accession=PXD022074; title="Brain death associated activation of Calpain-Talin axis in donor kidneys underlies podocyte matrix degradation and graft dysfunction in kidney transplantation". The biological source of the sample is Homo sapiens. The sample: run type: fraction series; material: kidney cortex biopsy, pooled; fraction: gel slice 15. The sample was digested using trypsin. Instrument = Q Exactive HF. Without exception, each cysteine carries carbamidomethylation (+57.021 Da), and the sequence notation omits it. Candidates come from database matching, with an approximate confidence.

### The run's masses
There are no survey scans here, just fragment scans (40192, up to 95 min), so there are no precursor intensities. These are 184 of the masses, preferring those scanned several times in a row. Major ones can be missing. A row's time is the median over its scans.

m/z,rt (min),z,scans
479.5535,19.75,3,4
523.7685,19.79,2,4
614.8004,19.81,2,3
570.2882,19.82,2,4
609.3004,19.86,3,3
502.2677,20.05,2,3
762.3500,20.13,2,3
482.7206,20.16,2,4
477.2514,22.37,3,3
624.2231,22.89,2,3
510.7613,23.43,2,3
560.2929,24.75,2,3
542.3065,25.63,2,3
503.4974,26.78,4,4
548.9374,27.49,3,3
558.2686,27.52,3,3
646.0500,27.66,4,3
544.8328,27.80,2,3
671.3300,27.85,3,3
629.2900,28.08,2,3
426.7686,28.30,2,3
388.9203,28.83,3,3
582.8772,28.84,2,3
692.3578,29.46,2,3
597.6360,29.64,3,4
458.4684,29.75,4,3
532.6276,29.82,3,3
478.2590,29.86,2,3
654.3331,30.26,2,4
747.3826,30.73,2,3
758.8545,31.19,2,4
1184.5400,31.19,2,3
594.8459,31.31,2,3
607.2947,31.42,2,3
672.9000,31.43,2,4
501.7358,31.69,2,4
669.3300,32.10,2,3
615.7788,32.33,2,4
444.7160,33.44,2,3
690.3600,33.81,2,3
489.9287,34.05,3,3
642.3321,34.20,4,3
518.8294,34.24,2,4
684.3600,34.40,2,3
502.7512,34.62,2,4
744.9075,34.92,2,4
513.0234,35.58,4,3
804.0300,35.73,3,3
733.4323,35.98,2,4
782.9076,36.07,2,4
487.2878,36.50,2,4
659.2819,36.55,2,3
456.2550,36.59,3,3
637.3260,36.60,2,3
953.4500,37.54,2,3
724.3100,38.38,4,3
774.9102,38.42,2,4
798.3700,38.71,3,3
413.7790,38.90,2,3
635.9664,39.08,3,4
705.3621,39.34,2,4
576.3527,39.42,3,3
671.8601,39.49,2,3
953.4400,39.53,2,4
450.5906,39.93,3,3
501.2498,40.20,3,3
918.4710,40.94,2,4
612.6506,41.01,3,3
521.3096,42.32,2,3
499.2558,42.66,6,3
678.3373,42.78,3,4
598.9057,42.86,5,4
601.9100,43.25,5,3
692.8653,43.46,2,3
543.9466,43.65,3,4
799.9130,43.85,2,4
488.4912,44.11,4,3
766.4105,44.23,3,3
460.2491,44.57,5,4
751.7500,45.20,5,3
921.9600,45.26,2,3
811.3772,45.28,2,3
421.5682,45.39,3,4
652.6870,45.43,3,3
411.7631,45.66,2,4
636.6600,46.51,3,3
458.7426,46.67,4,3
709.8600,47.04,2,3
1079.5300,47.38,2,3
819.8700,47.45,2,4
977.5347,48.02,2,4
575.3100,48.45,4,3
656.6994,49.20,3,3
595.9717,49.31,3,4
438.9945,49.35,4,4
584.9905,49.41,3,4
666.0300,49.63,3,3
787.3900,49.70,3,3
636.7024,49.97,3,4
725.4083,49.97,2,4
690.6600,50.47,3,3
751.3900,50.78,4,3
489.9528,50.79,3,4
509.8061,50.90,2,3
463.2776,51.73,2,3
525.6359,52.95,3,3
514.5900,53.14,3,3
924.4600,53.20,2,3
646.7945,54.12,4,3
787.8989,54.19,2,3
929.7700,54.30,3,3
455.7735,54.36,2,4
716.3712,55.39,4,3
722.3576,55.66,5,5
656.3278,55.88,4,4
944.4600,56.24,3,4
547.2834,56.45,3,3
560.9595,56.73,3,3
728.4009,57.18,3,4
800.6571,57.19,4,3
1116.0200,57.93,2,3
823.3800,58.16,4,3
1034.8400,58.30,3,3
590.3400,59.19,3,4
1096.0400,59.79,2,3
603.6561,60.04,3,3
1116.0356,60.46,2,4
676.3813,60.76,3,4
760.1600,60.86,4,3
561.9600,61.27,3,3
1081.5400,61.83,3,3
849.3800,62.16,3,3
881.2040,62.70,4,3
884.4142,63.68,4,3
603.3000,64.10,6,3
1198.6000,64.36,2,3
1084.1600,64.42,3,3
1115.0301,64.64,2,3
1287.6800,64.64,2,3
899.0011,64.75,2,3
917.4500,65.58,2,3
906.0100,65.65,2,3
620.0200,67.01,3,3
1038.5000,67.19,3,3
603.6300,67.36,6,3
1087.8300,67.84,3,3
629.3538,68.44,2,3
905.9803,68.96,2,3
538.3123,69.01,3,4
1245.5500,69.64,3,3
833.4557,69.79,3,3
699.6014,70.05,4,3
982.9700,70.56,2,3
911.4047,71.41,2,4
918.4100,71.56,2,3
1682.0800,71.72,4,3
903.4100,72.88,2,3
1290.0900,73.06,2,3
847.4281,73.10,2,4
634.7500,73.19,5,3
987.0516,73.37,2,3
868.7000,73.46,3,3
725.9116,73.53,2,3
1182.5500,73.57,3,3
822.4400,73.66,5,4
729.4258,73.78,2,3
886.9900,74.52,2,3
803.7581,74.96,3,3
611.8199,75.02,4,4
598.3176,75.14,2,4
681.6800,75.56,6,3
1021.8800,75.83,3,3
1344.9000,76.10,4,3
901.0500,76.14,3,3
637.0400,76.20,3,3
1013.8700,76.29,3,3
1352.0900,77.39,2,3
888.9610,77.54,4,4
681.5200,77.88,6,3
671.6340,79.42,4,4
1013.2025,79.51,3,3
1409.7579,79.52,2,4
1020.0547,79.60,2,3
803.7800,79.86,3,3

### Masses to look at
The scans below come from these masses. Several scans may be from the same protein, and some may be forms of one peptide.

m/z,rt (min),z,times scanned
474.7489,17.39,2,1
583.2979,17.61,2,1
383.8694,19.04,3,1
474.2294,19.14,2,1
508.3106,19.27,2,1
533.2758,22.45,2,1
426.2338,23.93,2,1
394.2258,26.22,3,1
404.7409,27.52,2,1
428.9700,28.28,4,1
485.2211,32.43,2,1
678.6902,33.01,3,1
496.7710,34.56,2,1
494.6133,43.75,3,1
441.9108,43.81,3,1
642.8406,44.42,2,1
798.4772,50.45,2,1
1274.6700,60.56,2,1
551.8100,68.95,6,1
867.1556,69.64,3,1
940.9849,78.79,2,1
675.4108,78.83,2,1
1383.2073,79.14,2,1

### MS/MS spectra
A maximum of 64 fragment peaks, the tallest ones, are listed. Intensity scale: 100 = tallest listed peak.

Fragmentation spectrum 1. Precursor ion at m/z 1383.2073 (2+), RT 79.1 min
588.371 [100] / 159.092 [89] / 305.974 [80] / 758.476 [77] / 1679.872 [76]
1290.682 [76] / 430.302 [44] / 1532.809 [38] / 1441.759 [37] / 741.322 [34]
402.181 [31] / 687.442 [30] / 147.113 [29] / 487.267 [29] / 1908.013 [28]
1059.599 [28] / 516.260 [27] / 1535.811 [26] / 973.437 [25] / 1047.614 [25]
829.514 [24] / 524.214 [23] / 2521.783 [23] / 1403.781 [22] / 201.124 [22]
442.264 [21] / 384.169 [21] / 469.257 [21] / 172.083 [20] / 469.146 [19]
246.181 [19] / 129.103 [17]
Call: AGWSLEDVDIFEINEAFAAVSAAIVK, high
From: Acetyl-CoA acetyltransferase, cytosolic (ACAT2, Q9BWD1)
Labelled peaks: 129.103 [y1-H2O] | 147.113 [y1] | 159.092 [imm(W)] | 201.124 [int SL] | 246.181 [y2] | 384.169 [b4-H2O] | 402.181 [b4] | 430.302 [y4] | 588.371 [y6] | 687.442 [y7] | 741.322 [b7-H2O] | 758.476 [y8] | 829.514 [y9] | 973.437 [b9] | 1047.614 [y11] | 1290.682 [y13] | 1403.781 [y14] | 1532.809 [y15] | 1679.872 [y16] | 1908.013 [y18]

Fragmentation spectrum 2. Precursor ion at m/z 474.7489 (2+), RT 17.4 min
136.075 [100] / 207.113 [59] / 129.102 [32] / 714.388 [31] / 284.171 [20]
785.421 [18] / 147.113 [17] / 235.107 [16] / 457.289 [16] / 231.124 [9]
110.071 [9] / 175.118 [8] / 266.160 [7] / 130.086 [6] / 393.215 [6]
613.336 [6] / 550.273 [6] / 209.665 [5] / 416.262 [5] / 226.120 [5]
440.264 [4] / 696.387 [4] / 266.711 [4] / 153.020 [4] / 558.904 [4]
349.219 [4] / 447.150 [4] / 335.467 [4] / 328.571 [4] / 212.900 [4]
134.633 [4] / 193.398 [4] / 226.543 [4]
Call: YATSNKHK, high
From: Erlin-1 (ERLIN1, O75477)
Labelled peaks: 110.071 [imm(H)] | 129.102 [y1-H2O] | 130.086 [y1-NH3] | 136.075 [imm(Y)] | 147.113 [y1] | 207.113 [a2] | 235.107 [b2] | 266.160 [y2-H2O] | 284.171 [y2] | 393.215 [y7 2+] | 613.336 [y5] | 714.388 [y6] | 785.421 [y7]

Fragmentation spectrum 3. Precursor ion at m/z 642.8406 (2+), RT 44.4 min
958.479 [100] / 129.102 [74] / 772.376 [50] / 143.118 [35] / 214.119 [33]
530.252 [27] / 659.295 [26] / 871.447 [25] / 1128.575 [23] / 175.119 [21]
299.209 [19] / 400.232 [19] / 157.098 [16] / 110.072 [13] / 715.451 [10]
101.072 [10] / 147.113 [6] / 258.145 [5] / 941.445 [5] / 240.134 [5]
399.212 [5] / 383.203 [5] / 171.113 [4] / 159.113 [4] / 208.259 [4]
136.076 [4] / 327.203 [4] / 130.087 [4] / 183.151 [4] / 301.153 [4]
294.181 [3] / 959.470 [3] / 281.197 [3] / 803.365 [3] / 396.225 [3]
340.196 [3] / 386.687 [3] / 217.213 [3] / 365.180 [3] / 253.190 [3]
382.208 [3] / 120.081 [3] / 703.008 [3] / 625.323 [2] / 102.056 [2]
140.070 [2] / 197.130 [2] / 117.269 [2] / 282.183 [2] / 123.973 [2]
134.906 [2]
Call: GVGISVLEMSHR, high
From: Phosphoserine aminotransferase (PSAT1, Q9Y617)
Labelled peaks: 102.056 [imm(E)] | 110.072 [imm(H)] | 129.102 [a2] | 143.118 [int GI-CO] | 157.098 [b2] | 171.113 [int GI] | 175.119 [y1] | 214.119 [b3] | 240.134 [int GIS-H2O] | 258.145 [int GIS] | 299.209 [a4] | 327.203 [b4] | 396.225 [b5-H2O] | 399.212 [y3] | 530.252 [y4] | 659.295 [y5] | 772.376 [y6] | 871.447 [y7] | 941.445 [y8-NH3] | 958.479 [y8] | 1128.575 [y10]

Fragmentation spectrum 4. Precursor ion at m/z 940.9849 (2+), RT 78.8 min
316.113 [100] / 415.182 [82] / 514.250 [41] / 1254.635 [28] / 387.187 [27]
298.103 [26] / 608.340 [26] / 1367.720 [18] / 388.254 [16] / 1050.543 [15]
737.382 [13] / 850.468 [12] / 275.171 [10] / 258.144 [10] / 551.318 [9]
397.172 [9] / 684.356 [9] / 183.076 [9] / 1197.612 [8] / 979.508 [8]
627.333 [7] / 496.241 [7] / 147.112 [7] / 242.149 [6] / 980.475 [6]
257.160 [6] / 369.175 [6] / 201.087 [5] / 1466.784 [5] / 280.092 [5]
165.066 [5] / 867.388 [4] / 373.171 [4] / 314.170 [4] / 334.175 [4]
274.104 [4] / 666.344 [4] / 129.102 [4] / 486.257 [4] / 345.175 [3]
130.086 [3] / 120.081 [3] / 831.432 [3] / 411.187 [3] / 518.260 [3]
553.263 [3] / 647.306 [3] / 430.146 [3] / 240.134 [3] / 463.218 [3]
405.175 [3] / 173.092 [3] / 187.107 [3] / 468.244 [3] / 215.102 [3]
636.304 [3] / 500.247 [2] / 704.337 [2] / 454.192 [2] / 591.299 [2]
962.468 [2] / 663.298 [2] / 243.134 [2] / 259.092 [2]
Call: (ac)-ASDVVLGFAELEGYLQK, fairly high
From: Galactose mutarotase (GALM, Q96C23)
Labelled peaks: 120.081 [imm(F)] | 129.102 [y1-H2O] | 130.086 [y1-NH3] | 147.112 [y1] | 173.092 [a2] | 183.076 [b2-H2O] | 187.107 [int DV-CO] | 201.087 [b2] | 215.102 [int DV] | 242.149 [int LQ] | 243.134 [int EL] | 257.160 [y2-H2O] | 258.144 [y2-NH3] | 275.171 [y2] | 298.103 [b3-H2O] | 314.170 [int DVV] | 316.113 [b3] | 334.175 [int GYL] | 387.187 [a4] | 388.254 [y3] | 397.172 [b4-H2O] | 405.175 [int GFAE] | 415.182 [b4] | 463.218 [int LEGY] | 486.257 [a5] | 496.241 [b5-H2O] | 514.250 [b5] | 551.318 [y4] | 608.340 [y5] | 627.333 [b6] | 666.344 [b7-H2O] | 684.356 [b7] | 737.382 [y6] | 850.468 [y7] | 979.508 [y8] | 1050.543 [y9] | 1197.612 [y10] | 1254.635 [y11] | 1367.720 [y12] | 1466.784 [y13]

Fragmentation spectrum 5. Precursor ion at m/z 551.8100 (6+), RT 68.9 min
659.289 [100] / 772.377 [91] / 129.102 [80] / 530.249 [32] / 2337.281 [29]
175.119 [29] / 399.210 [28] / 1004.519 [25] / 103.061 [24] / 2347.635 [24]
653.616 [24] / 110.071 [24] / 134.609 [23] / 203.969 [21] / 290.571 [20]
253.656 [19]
Call: LPHSVLLEIQKELLDYKGVGISVLEMSHR selected as M+2, low
From: Phosphoserine aminotransferase (PSAT1, Q9Y617), if the peptide is right
Labelled peaks: 110.071 [imm(H)] | 175.119 [y1] | 399.210 [y3] | 530.249 [y4] | 659.289 [y5] | 772.377 [y6]

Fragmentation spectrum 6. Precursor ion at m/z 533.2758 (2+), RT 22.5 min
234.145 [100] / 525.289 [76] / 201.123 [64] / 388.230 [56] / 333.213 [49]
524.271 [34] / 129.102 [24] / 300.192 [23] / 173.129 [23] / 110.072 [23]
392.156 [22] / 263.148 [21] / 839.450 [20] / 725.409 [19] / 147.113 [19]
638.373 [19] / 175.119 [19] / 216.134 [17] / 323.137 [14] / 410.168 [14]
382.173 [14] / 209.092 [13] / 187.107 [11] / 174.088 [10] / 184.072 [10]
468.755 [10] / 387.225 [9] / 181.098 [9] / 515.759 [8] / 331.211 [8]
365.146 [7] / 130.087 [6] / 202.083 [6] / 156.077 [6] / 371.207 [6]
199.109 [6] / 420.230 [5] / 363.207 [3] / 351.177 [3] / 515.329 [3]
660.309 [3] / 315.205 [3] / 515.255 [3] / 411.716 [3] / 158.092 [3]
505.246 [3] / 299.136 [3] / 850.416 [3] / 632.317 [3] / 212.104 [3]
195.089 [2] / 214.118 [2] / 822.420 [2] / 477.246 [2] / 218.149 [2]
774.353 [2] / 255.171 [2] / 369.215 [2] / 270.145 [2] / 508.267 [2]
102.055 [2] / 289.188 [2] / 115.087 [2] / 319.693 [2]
Call: EPNSLHGGVR, high
From: Galactose mutarotase (GALM, Q96C23)
Labelled peaks: 102.055 [a1] | 110.072 [imm(H)] | 158.092 [y1-NH3] | 173.129 [int SL-CO] | 174.088 [int NS-CO] | 175.119 [y1] | 184.072 [int NS-H2O] | 195.089 [int HG] | 199.109 [a2] | 201.123 [int SL] | 202.083 [int NS] | 209.092 [b2-H2O] | 212.104 [int PN] | 214.118 [int GGV] | 263.148 [y5 2+] | 299.136 [int PNS] | 319.693 [y6 2+] | 323.137 [b3-H2O] | 331.211 [y3] | 351.177 [int HGGV] | 363.207 [y7 2+] | 371.207 [y4-NH3] | 388.230 [y4] | 410.168 [b4-H2O] | 411.716 [y8-NH3 2+] | 420.230 [y8 2+] | 468.755 [y9 2+] | 508.267 [y5-NH3] | 524.271 [prec-H2O 2+] | 525.289 [y5] | 638.373 [y6] | 660.309 [b6-H2O] | 725.409 [y7] | 774.353 [b8-H2O] | 822.420 [y8-NH3] | 839.450 [y8]

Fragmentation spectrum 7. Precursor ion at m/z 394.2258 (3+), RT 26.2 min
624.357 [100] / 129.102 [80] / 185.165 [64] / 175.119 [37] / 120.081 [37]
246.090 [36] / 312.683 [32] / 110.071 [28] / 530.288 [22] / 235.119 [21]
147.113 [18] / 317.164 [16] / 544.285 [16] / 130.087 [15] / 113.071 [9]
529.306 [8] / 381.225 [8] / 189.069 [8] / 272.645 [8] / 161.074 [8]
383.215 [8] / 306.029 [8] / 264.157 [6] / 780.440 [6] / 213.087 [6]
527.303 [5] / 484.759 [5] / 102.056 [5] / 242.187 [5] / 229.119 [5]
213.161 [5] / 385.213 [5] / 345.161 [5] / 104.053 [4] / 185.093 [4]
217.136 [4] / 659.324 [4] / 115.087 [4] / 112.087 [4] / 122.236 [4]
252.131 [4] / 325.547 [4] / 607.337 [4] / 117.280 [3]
Call: VIGMGVPHSKR, high
From: Mitochondrial outer membrane protein SLC25A46 (SLC25A46, Q96AG3)
Labelled peaks: 104.053 [imm(M)] | 110.071 [imm(H)] | 112.087 [imm(R-NH3)] | 161.074 [int GM-CO] | 175.119 [y1] | 185.165 [a2] | 189.069 [int GM] | 213.161 [b2] | 235.119 [int PH] | 242.187 [a3] | 246.090 [int GMG] | 264.157 [y4 2+] | 312.683 [y5 2+] | 345.161 [int GMGV] | 383.215 [b4-H2O] | 484.759 [y9 2+] | 527.303 [y4] | 607.337 [y5-NH3] | 624.357 [y5] | 780.440 [y7]

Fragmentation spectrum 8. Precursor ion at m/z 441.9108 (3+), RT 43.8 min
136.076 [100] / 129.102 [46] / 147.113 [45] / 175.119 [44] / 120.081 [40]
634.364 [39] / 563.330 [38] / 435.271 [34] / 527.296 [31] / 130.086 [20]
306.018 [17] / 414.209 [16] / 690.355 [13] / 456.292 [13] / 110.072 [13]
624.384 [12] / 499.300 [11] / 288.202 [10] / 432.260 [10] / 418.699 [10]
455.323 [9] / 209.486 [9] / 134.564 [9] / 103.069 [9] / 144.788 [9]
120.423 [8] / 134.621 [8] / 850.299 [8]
Call: QRELYAQFLR, high
From: TBC1 domain family member 13 (TBC1D13, Q9NVG8)
Labelled peaks: 120.081 [imm(F)] | 136.076 [imm(Y)] | 175.119 [y1] | 288.202 [y2] | 414.209 [b3] | 435.271 [y3] | 499.300 [a4] | 527.296 [b4] | 563.330 [y4] | 634.364 [y5] | 690.355 [b5]

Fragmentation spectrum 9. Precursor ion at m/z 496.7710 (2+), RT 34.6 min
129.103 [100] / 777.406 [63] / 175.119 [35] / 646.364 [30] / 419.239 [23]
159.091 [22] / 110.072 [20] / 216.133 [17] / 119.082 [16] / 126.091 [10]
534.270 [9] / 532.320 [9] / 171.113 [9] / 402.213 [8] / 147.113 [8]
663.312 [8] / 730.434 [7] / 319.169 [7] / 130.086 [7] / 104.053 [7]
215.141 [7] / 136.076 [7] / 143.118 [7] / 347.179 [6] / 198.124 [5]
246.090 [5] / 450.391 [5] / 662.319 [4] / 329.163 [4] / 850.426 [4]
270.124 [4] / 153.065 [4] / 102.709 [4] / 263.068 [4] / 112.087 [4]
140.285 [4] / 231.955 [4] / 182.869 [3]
Call: SKMNIPFR, high
From: Phosphoserine aminotransferase (PSAT1, Q9Y617)
Labelled peaks: 104.053 [imm(M)] | 112.087 [imm(R-NH3)] | 175.119 [y1] | 198.124 [b2-H2O] | 216.133 [b2] | 246.090 [int MN] | 329.163 [b3-H2O] | 402.213 [y3-NH3] | 419.239 [y3] | 532.320 [y4] | 646.364 [y5] | 777.406 [y6]

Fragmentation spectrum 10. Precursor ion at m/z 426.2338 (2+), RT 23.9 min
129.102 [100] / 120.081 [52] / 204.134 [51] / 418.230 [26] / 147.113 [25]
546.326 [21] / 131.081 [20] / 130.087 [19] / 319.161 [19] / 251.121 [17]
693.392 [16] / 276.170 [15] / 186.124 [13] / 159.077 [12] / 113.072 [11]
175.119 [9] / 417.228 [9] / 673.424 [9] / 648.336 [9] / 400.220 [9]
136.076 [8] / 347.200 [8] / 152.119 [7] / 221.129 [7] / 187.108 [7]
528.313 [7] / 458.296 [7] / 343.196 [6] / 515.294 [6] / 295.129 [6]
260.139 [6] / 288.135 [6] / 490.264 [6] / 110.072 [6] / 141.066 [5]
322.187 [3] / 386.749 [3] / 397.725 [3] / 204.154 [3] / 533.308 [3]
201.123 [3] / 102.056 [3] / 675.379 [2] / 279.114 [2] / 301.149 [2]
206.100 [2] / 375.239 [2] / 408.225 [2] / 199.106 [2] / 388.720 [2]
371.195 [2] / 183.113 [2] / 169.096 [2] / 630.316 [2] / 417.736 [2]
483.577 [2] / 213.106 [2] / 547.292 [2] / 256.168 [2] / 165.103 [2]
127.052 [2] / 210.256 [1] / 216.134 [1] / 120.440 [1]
Call: GTFKVDGK, high
From: Galactose mutarotase (GALM, Q96C23)
Labelled peaks: 120.081 [imm(F)] | 129.102 [y1-H2O] | 130.087 [y1-NH3] | 131.081 [a2] | 141.066 [b2-H2O] | 147.113 [y1] | 159.077 [b2] | 186.124 [y2-H2O] | 187.108 [y2-NH3] | 204.134 [y2] | 276.170 [int FK] | 288.135 [b3-H2O] | 301.149 [y3-H2O] | 319.161 [y3] | 343.196 [int KVD] | 347.200 [y6 2+] | 375.239 [int FKV] | 388.720 [y7-H2O 2+] | 397.725 [y7 2+] | 400.220 [y4-H2O] | 417.228 [prec-H2O 2+] | 418.230 [y4] | 490.264 [int FKVD] | 515.294 [b5-H2O] | 528.313 [y5-H2O] | 533.308 [b5] | 546.326 [y5] | 648.336 [b6] | 675.379 [y6-H2O] | 693.392 [y6]

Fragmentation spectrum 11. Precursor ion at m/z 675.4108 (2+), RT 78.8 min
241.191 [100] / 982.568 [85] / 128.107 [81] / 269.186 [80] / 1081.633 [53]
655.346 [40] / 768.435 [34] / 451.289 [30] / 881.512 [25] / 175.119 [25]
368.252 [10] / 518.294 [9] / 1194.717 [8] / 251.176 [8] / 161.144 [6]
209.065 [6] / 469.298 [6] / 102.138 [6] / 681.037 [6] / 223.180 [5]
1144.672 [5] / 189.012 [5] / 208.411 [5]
Call: (ac)-ILVTLLHTLER, fairly high
From: Acetyl-CoA acetyltransferase, cytosolic (ACAT2, Q9BWD1)
Labelled peaks: 128.107 [a1] | 175.119 [y1] | 241.191 [a2] | 251.176 [b2-H2O] | 269.186 [b2] | 368.252 [b3] | 451.289 [b4-H2O] | 469.298 [b4] | 518.294 [y4] | 655.346 [y5] | 768.435 [y6] | 881.512 [y7] | 982.568 [y8] | 1081.633 [y9] | 1194.717 [y10]

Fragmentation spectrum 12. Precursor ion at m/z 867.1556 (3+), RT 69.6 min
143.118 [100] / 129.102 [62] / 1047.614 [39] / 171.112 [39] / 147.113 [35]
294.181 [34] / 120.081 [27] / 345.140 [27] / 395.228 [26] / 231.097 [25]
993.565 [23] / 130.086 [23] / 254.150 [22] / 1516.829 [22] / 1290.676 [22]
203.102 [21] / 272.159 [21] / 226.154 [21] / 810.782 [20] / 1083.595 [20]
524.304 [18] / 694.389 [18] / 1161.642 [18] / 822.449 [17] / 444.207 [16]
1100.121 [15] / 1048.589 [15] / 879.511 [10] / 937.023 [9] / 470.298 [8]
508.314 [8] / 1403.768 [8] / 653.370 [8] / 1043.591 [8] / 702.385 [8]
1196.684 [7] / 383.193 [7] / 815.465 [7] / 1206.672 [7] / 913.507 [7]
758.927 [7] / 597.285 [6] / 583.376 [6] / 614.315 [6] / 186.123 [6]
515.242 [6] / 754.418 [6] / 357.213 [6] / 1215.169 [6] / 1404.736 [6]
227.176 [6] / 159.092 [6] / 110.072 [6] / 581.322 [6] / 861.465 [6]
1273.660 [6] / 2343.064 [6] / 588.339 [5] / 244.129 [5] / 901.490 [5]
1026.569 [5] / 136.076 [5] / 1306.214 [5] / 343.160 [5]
Call: GITENVLDKILIENPKQWLTFK, high
From: N-acetyltaurine hydrolase (PTER, Q96BW5)
Labelled peaks: 120.081 [imm(F)] | 129.102 [y1-H2O] | 130.086 [y1-NH3] | 143.118 [a2] | 147.113 [y1] | 159.092 [imm(W)] | 171.112 [b2] | 203.102 [int TE-CO] | 226.154 [int PK] | 227.176 [int IL] | 231.097 [int TE] | 244.129 [int DK] | 254.150 [b3-H2O] | 272.159 [b3] | 294.181 [y2] | 343.160 [int ENV] | 345.140 [int TEN] | 357.213 [int LDK] | 383.193 [b4-H2O] | 395.228 [y3] | 444.207 [int TENV] | 470.298 [int LDKI] | 508.314 [y4] | 515.242 [b5] | 524.304 [y8 2+] | 581.322 [y9 2+] | 597.285 [b6-NH3] | 614.315 [b6] | 653.370 [int PKQWL] | 694.389 [y5] | 702.385 [y11 2+] | 754.418 [int PKQWLT] | 758.927 [y12 2+] | 815.465 [y13 2+] | 822.449 [y6] | 861.465 [prec-NH3 3+] | 879.511 [y14 2+] | 937.023 [y15 2+] | 993.565 [y16 2+] | 1047.614 [y8] | 1083.595 [b10] | 1100.121 [y18 2+] | 1161.642 [y9] | 1196.684 [b11] | 1206.672 [y20-NH3 2+] | 1215.169 [y20 2+] | 1273.660 [y10-NH3] | 1290.676 [y10] | 1403.768 [y11] | 1516.829 [y12]

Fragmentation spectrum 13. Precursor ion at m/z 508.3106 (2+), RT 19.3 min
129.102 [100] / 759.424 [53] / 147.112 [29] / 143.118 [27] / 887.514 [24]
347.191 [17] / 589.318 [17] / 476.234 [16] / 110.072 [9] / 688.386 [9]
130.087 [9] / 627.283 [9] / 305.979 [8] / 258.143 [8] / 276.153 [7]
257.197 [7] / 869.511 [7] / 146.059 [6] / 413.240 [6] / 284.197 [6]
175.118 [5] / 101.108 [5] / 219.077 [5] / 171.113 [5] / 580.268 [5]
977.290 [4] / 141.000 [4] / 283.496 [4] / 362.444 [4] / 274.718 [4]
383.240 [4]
Call: KKAVIEAEK, high
From: Erlin-1 (ERLIN1, O75477)
Labelled peaks: 101.108 [a1] | 129.102 [y1-H2O] | 130.087 [y1-NH3] | 143.118 [int AV-CO] | 147.112 [y1] | 171.113 [int AV] | 257.197 [b2] | 258.143 [y2-H2O] | 276.153 [y2] | 284.197 [int AVI] | 347.191 [y3] | 413.240 [int AVIE] | 476.234 [y4] | 589.318 [y5] | 688.386 [y6] | 759.424 [y7] | 869.511 [b8] | 887.514 [y8]

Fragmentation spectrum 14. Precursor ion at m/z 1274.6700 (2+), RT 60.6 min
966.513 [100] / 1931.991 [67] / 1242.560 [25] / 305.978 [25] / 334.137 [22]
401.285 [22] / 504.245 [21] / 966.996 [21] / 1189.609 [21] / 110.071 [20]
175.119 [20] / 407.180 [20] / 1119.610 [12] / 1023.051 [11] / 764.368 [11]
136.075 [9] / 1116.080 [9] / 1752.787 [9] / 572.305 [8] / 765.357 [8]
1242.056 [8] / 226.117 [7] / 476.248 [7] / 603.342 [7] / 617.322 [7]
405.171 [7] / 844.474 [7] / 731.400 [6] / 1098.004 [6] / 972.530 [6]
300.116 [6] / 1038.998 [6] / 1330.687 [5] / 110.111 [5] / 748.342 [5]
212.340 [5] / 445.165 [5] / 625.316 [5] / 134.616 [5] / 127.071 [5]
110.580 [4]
Call: AVFGELPSGGGTVEKFQLQSDLLR, fairly high
From: Galactose mutarotase (GALM, Q96C23)
Labelled peaks: 175.119 [y1] | 334.137 [int FGE] | 401.285 [y3] | 476.248 [a5] | 504.245 [b5] | 603.342 [y5] | 617.322 [b6] | 731.400 [y6] | 844.474 [y7] | 966.513 [y18 2+] | 972.530 [y8] | 1023.051 [y19 2+] | 1116.080 [y21 2+] | 1119.610 [y9] | 1189.609 [y22 2+] | 1931.991 [y18]

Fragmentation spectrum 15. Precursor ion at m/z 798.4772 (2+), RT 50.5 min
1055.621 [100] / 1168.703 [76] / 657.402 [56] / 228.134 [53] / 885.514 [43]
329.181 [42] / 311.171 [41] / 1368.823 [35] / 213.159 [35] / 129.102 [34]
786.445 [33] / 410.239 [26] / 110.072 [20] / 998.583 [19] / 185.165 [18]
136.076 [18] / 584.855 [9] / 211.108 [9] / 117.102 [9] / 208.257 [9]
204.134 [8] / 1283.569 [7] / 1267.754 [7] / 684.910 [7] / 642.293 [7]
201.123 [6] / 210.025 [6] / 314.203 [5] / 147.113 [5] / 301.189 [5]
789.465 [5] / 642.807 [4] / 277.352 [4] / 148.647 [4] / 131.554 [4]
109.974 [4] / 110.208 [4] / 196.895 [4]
Call: VQTVLGLVEPSKLGR, high
From: N-acetyltaurine hydrolase (PTER, Q96BW5)
Labelled peaks: 185.165 [int VL-CO] | 201.123 [int TV] | 211.108 [b2-NH3] | 213.159 [int VL] | 228.134 [b2] | 301.189 [a3] | 311.171 [b3-H2O] | 329.181 [b3] | 410.239 [b4-H2O] | 584.855 [y11 2+] | 657.402 [y6] | 684.910 [y13 2+] | 786.445 [y7] | 789.465 [prec-H2O 2+] | 885.514 [y8] | 1055.621 [y10] | 1168.703 [y11] | 1368.823 [y13]

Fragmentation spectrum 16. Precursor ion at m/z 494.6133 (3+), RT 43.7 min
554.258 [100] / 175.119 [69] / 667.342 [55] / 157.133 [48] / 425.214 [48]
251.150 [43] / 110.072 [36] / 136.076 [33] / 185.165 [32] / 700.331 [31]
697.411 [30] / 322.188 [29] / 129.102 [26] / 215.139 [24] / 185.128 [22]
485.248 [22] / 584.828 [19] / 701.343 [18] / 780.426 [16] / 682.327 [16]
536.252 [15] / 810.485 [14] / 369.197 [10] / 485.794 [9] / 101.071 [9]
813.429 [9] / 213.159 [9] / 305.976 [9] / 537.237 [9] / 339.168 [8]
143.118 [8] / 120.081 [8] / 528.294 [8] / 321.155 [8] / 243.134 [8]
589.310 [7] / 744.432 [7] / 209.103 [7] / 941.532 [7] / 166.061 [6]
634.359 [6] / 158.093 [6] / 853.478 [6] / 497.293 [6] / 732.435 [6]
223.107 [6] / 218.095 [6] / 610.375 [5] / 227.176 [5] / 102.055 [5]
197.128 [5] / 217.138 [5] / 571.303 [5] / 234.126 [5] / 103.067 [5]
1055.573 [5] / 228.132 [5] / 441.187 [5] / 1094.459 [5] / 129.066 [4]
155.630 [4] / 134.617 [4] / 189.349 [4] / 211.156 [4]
Call: ALELNMLSLKGHR, high
From: Phosphoserine aminotransferase (PSAT1, Q9Y617)
Labelled peaks: 102.055 [imm(E)] | 110.072 [imm(H)] | 157.133 [a2] | 158.093 [y1-NH3] | 175.119 [y1] | 185.128 [b2] | 369.197 [y3] | 497.293 [y4] | 528.294 [y9 2+] | 584.828 [y10 2+] | 610.375 [y5] | 697.411 [y6] | 810.485 [y7] | 941.532 [y8] | 1055.573 [y9]

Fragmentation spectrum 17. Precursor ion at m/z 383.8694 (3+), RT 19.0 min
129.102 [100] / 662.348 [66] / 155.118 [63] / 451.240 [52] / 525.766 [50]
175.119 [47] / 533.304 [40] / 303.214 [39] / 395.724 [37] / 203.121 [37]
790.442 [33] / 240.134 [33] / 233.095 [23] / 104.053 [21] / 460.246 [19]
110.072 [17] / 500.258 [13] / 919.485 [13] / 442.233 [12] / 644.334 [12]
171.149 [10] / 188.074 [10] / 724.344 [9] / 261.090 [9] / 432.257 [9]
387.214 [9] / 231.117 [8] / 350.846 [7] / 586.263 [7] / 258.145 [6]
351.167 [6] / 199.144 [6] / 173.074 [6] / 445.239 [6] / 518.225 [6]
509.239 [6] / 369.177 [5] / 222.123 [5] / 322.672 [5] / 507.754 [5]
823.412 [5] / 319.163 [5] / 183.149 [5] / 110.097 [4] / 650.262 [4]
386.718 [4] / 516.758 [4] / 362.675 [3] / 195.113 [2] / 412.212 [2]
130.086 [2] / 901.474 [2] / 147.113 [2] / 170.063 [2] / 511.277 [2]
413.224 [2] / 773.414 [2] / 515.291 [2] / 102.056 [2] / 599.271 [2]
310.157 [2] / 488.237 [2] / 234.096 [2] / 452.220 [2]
Call: VMEKETEKR, high
From: Erlin-1 (ERLIN1, O75477)
Labelled peaks: 102.056 [imm(E)] | 104.053 [imm(M)] | 175.119 [y1] | 203.121 [a2] | 231.117 [b2] | 233.095 [int ME-CO] | 234.096 [int ME-CO 13C] | 240.134 [int EK-H2O] | 258.145 [int EK] | 261.090 [int ME] | 303.214 [y2] | 322.672 [y5-H2O 2+] | 350.846 [y8 3+] | 386.718 [y6-H2O 2+] | 387.214 [y6-NH3 2+] | 395.724 [y6 2+] | 432.257 [y3] | 451.240 [y7-H2O 2+] | 460.246 [y7 2+] | 488.237 [int EKET] | 515.291 [y4-H2O] | 516.758 [y8-H2O 2+] | 518.225 [int MEKE] | 525.766 [y8 2+] | 533.304 [y4] | 644.334 [y5-H2O] | 662.348 [y5] | 773.414 [y6-NH3] | 790.442 [y6] | 901.474 [y7-H2O] | 919.485 [y7]
Further peaks fit a co-eluting peptide: KVVVSHSTHR/3 at m/z 383.89, with 413.224 [y3] | 500.258 [y4] | 724.344 [y6] | 823.412 [y7]

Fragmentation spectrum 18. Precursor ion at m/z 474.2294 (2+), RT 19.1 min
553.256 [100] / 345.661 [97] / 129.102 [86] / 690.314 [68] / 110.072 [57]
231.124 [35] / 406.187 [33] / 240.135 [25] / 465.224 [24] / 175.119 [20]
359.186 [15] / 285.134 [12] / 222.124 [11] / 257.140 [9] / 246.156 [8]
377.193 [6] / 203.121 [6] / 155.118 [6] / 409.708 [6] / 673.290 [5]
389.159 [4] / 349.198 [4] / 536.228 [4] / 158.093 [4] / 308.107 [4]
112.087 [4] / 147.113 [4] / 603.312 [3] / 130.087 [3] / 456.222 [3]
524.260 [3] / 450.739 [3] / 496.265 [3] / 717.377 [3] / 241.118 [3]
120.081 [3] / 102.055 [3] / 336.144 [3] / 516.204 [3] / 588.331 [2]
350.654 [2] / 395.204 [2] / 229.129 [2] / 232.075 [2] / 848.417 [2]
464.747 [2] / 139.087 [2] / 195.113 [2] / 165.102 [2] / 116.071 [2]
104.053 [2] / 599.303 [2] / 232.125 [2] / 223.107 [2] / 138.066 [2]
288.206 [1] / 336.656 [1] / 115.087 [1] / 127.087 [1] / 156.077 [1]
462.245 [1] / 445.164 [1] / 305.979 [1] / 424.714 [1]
Call: EKHFCAR, high
From: Galactose mutarotase (GALM, Q96C23)
Labelled peaks: 102.055 [a1] | 110.072 [imm(H)] | 112.087 [imm(R-NH3)] | 120.081 [imm(F)] | 158.093 [y1-NH3] | 175.119 [y1] | 229.129 [y2-NH3] | 232.075 [int CA] | 240.135 [b2-H2O] | 241.118 [b2-NH3] | 246.156 [y2] | 257.140 [int HF-CO] | 285.134 [int HF] | 308.107 [int FC] | 345.661 [y5 2+] | 377.193 [b3-H2O] | 389.159 [y3-NH3] | 395.204 [b3] | 406.187 [y3] | 409.708 [y6 2+] | 445.164 [int HFC] | 465.224 [prec-H2O 2+] | 516.204 [int HFCA] | 524.260 [b4-H2O] | 536.228 [y4-NH3] | 553.256 [y4] | 673.290 [y5-NH3] | 690.314 [y5]

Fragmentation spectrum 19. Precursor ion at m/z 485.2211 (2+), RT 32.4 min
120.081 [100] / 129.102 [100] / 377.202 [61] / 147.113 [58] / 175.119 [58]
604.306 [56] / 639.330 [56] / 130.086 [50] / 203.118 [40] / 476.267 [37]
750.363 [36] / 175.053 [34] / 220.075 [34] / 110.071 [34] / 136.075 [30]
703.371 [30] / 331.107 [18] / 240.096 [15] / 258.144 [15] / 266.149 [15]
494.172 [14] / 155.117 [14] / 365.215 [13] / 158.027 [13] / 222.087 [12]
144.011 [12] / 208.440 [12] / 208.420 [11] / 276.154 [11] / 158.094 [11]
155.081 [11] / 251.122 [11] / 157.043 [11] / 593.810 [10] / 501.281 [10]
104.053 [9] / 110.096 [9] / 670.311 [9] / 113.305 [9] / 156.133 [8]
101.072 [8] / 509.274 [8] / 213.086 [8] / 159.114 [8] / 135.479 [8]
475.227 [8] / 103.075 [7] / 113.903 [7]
Call: unknown

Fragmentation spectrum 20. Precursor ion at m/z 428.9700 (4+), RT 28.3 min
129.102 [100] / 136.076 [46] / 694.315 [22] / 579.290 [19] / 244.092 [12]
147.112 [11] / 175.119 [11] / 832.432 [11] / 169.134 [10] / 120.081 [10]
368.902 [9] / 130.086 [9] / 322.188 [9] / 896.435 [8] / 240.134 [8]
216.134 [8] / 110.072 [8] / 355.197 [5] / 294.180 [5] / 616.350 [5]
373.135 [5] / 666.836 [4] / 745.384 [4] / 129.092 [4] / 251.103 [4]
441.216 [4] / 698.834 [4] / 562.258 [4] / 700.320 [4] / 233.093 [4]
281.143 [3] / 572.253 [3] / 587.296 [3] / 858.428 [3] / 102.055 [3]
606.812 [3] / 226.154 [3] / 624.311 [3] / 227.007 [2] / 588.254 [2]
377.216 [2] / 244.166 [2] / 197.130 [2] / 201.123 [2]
Call: KSHENEIRYHPFR, low
From: Period circadian protein homolog 2 (PER2, O15055), if the peptide is right
Labelled peaks: 102.055 [imm(E)] | 110.072 [imm(H)] | 120.081 [imm(F)] | 136.076 [imm(Y)] | 175.119 [y1] | 216.134 [b2] | 322.188 [y2] | 373.135 [int ENE] | 579.290 [b9 2+] | 858.428 [y6-NH3]

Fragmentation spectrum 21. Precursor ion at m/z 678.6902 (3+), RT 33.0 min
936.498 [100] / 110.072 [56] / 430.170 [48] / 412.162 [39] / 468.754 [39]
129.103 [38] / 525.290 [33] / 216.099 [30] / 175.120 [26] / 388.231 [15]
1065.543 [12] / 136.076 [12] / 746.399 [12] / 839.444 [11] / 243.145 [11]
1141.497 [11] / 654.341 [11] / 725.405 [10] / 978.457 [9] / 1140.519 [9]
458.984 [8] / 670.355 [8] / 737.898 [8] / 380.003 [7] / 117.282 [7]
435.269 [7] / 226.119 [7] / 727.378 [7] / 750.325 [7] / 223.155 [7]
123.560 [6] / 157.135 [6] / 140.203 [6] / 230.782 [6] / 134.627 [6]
Compared with scan 6, the neutral mass is about 968.51 Da heavier. Recurring here: scan 6's y1, y4, y5, y7, y8 and y9 2+.
Call: EYHLAINKEPNSLHGGVR, high
From: Galactose mutarotase (GALM, Q96C23)
Labelled peaks: 110.072 [imm(H)] | 136.076 [imm(Y)] | 175.120 [y1] | 243.145 [int NK] | 388.231 [y4] | 412.162 [b3-H2O] | 430.170 [b3] | 435.269 [int HLAI] | 468.754 [y9 2+] | 525.290 [y5] | 654.341 [y12 2+] | 725.405 [y7] | 727.378 [b6] | 737.898 [y14-NH3 2+] | 746.399 [y14 2+] | 839.444 [y8] | 936.498 [y9] | 1065.543 [y10]

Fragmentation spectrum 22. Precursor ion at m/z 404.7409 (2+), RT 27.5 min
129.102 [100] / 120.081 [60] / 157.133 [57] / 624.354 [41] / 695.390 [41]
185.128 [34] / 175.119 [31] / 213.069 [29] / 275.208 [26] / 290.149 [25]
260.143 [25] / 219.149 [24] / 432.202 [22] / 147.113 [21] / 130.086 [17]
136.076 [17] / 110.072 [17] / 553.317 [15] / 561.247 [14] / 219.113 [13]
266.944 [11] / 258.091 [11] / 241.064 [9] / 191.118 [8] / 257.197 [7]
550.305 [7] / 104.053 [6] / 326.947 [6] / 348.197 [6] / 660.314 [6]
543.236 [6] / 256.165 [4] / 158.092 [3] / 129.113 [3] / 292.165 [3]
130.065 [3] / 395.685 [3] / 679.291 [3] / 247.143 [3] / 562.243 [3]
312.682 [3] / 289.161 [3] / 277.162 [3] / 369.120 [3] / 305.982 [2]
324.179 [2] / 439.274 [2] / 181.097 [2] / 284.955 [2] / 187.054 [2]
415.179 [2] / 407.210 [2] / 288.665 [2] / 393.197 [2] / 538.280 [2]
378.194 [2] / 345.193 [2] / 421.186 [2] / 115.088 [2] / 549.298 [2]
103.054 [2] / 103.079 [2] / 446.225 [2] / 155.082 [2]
Call: LAAFMKK, fairly high
From: Phosphoserine aminotransferase (PSAT1, Q9Y617)
Labelled peaks: 104.053 [imm(M)] | 120.081 [imm(F)] | 129.102 [y1-H2O] | 130.086 [y1-NH3] | 147.113 [y1] | 157.133 [a2] | 185.128 [b2] | 191.118 [int AF-CO] | 219.113 [int AF] | 256.165 [b3] | 257.197 [y2-H2O] | 260.143 [int MK] | 275.208 [y2] | 277.162 [y4 2+] | 290.149 [int AAF] | 312.682 [y5 2+] | 348.197 [y6 2+] | 407.210 [int FMK] | 553.317 [y4] | 624.354 [y5] | 695.390 [y6]

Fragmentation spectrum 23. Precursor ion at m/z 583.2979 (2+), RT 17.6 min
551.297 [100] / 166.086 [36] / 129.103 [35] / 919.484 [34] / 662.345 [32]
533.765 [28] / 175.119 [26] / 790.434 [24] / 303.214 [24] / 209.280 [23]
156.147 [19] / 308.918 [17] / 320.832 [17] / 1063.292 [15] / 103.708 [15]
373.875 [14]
Relative to scan 17, this peptide measures about 15.99 Da heavier. Shared peaks include scan 17's y1, y2, y5, y6 and y7. Shifted by that mass, divided by the ion's charge: scan 17's y8 2+ to 533.765.
Call: VM(ox)EKETEKR, high
From: Erlin-1 (ERLIN1, O75477)
Labelled peaks: 175.119 [y1] | 303.214 [y2] | 533.765 [y8 2+] | 551.297 [prec-CH4SO 2+] | 662.345 [y5] | 790.434 [y6] | 919.484 [y7]

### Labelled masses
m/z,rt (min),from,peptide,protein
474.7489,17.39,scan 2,YATSNKHK,ERLIN1
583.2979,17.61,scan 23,VM(ox)EKETEKR,ERLIN1
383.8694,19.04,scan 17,VMEKETEKR,ERLIN1
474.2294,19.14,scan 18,EKHFCAR,GALM
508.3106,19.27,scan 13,KKAVIEAEK,ERLIN1
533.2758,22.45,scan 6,EPNSLHGGVR,GALM
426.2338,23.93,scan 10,GTFKVDGK,GALM
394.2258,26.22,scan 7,VIGMGVPHSKR,SLC25A46
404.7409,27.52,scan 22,LAAFMKK,PSAT1
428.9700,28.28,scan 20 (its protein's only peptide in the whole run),KSHENEIRYHPFR (only a guess),"PER2, if the peptide is right (rests on one peptide)"
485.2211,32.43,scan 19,not assigned,-
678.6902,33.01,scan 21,EYHLAINKEPNSLHGGVR,GALM
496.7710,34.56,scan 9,SKMNIPFR,PSAT1
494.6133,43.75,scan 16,ALELNMLSLKGHR,PSAT1
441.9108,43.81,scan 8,QRELYAQFLR,TBC1D13
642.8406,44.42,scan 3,GVGISVLEMSHR,PSAT1
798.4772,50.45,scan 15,VQTVLGLVEPSKLGR,PTER
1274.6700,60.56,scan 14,AVFGELPSGGGTVEKFQLQSDLLR,GALM
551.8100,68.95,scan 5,LPHSVLLEIQKELLDYKGVGISVLEMSHR selected as M+2 (uncertain),"PSAT1, if the peptide is right"
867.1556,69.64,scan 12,GITENVLDKILIENPKQWLTFK,PTER
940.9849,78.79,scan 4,(ac)-ASDVVLGFAELEGYLQK,GALM
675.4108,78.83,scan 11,(ac)-ILVTLLHTLER,ACAT2
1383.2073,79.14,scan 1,AGWSLEDVDIFEINEAFAAVSAAIVK,ACAT2

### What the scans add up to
- Scans 1 and 11: 2 peptides of Acetyl-CoA acetyltransferase, cytosolic (ACAT2, Q9BWD1). These scans cover residues 308-333 and 362-372 of its 397 residues.
- Scans 2, 13, 17 and 23: 3 peptides of Erlin-1 (ERLIN1, O75477). These scans cover residues 214-222, 235-243 and 270-277 of its 348 residues.
- Scans 3, 9, 16 and 22: 4 peptides of Phosphoserine aminotransferase (PSAT1, Q9Y617). These scans cover residues 34-45, 299-306, 324-336 and 357-363 of its 370 residues. Scan 5 may belong here too.
- Scans 4, 6, 10, 14, 18 and 21: 6 peptides of Galactose mutarotase (GALM, Q96C23). These scans cover residues 7-30, 52-68, 86-111 and 253-259 of its 342 residues.
- Scans 12 and 15: 2 peptides of N-acetyltaurine hydrolase (PTER, Q96BW5). These scans cover residues 8-22 and 328-349 of its 349 residues.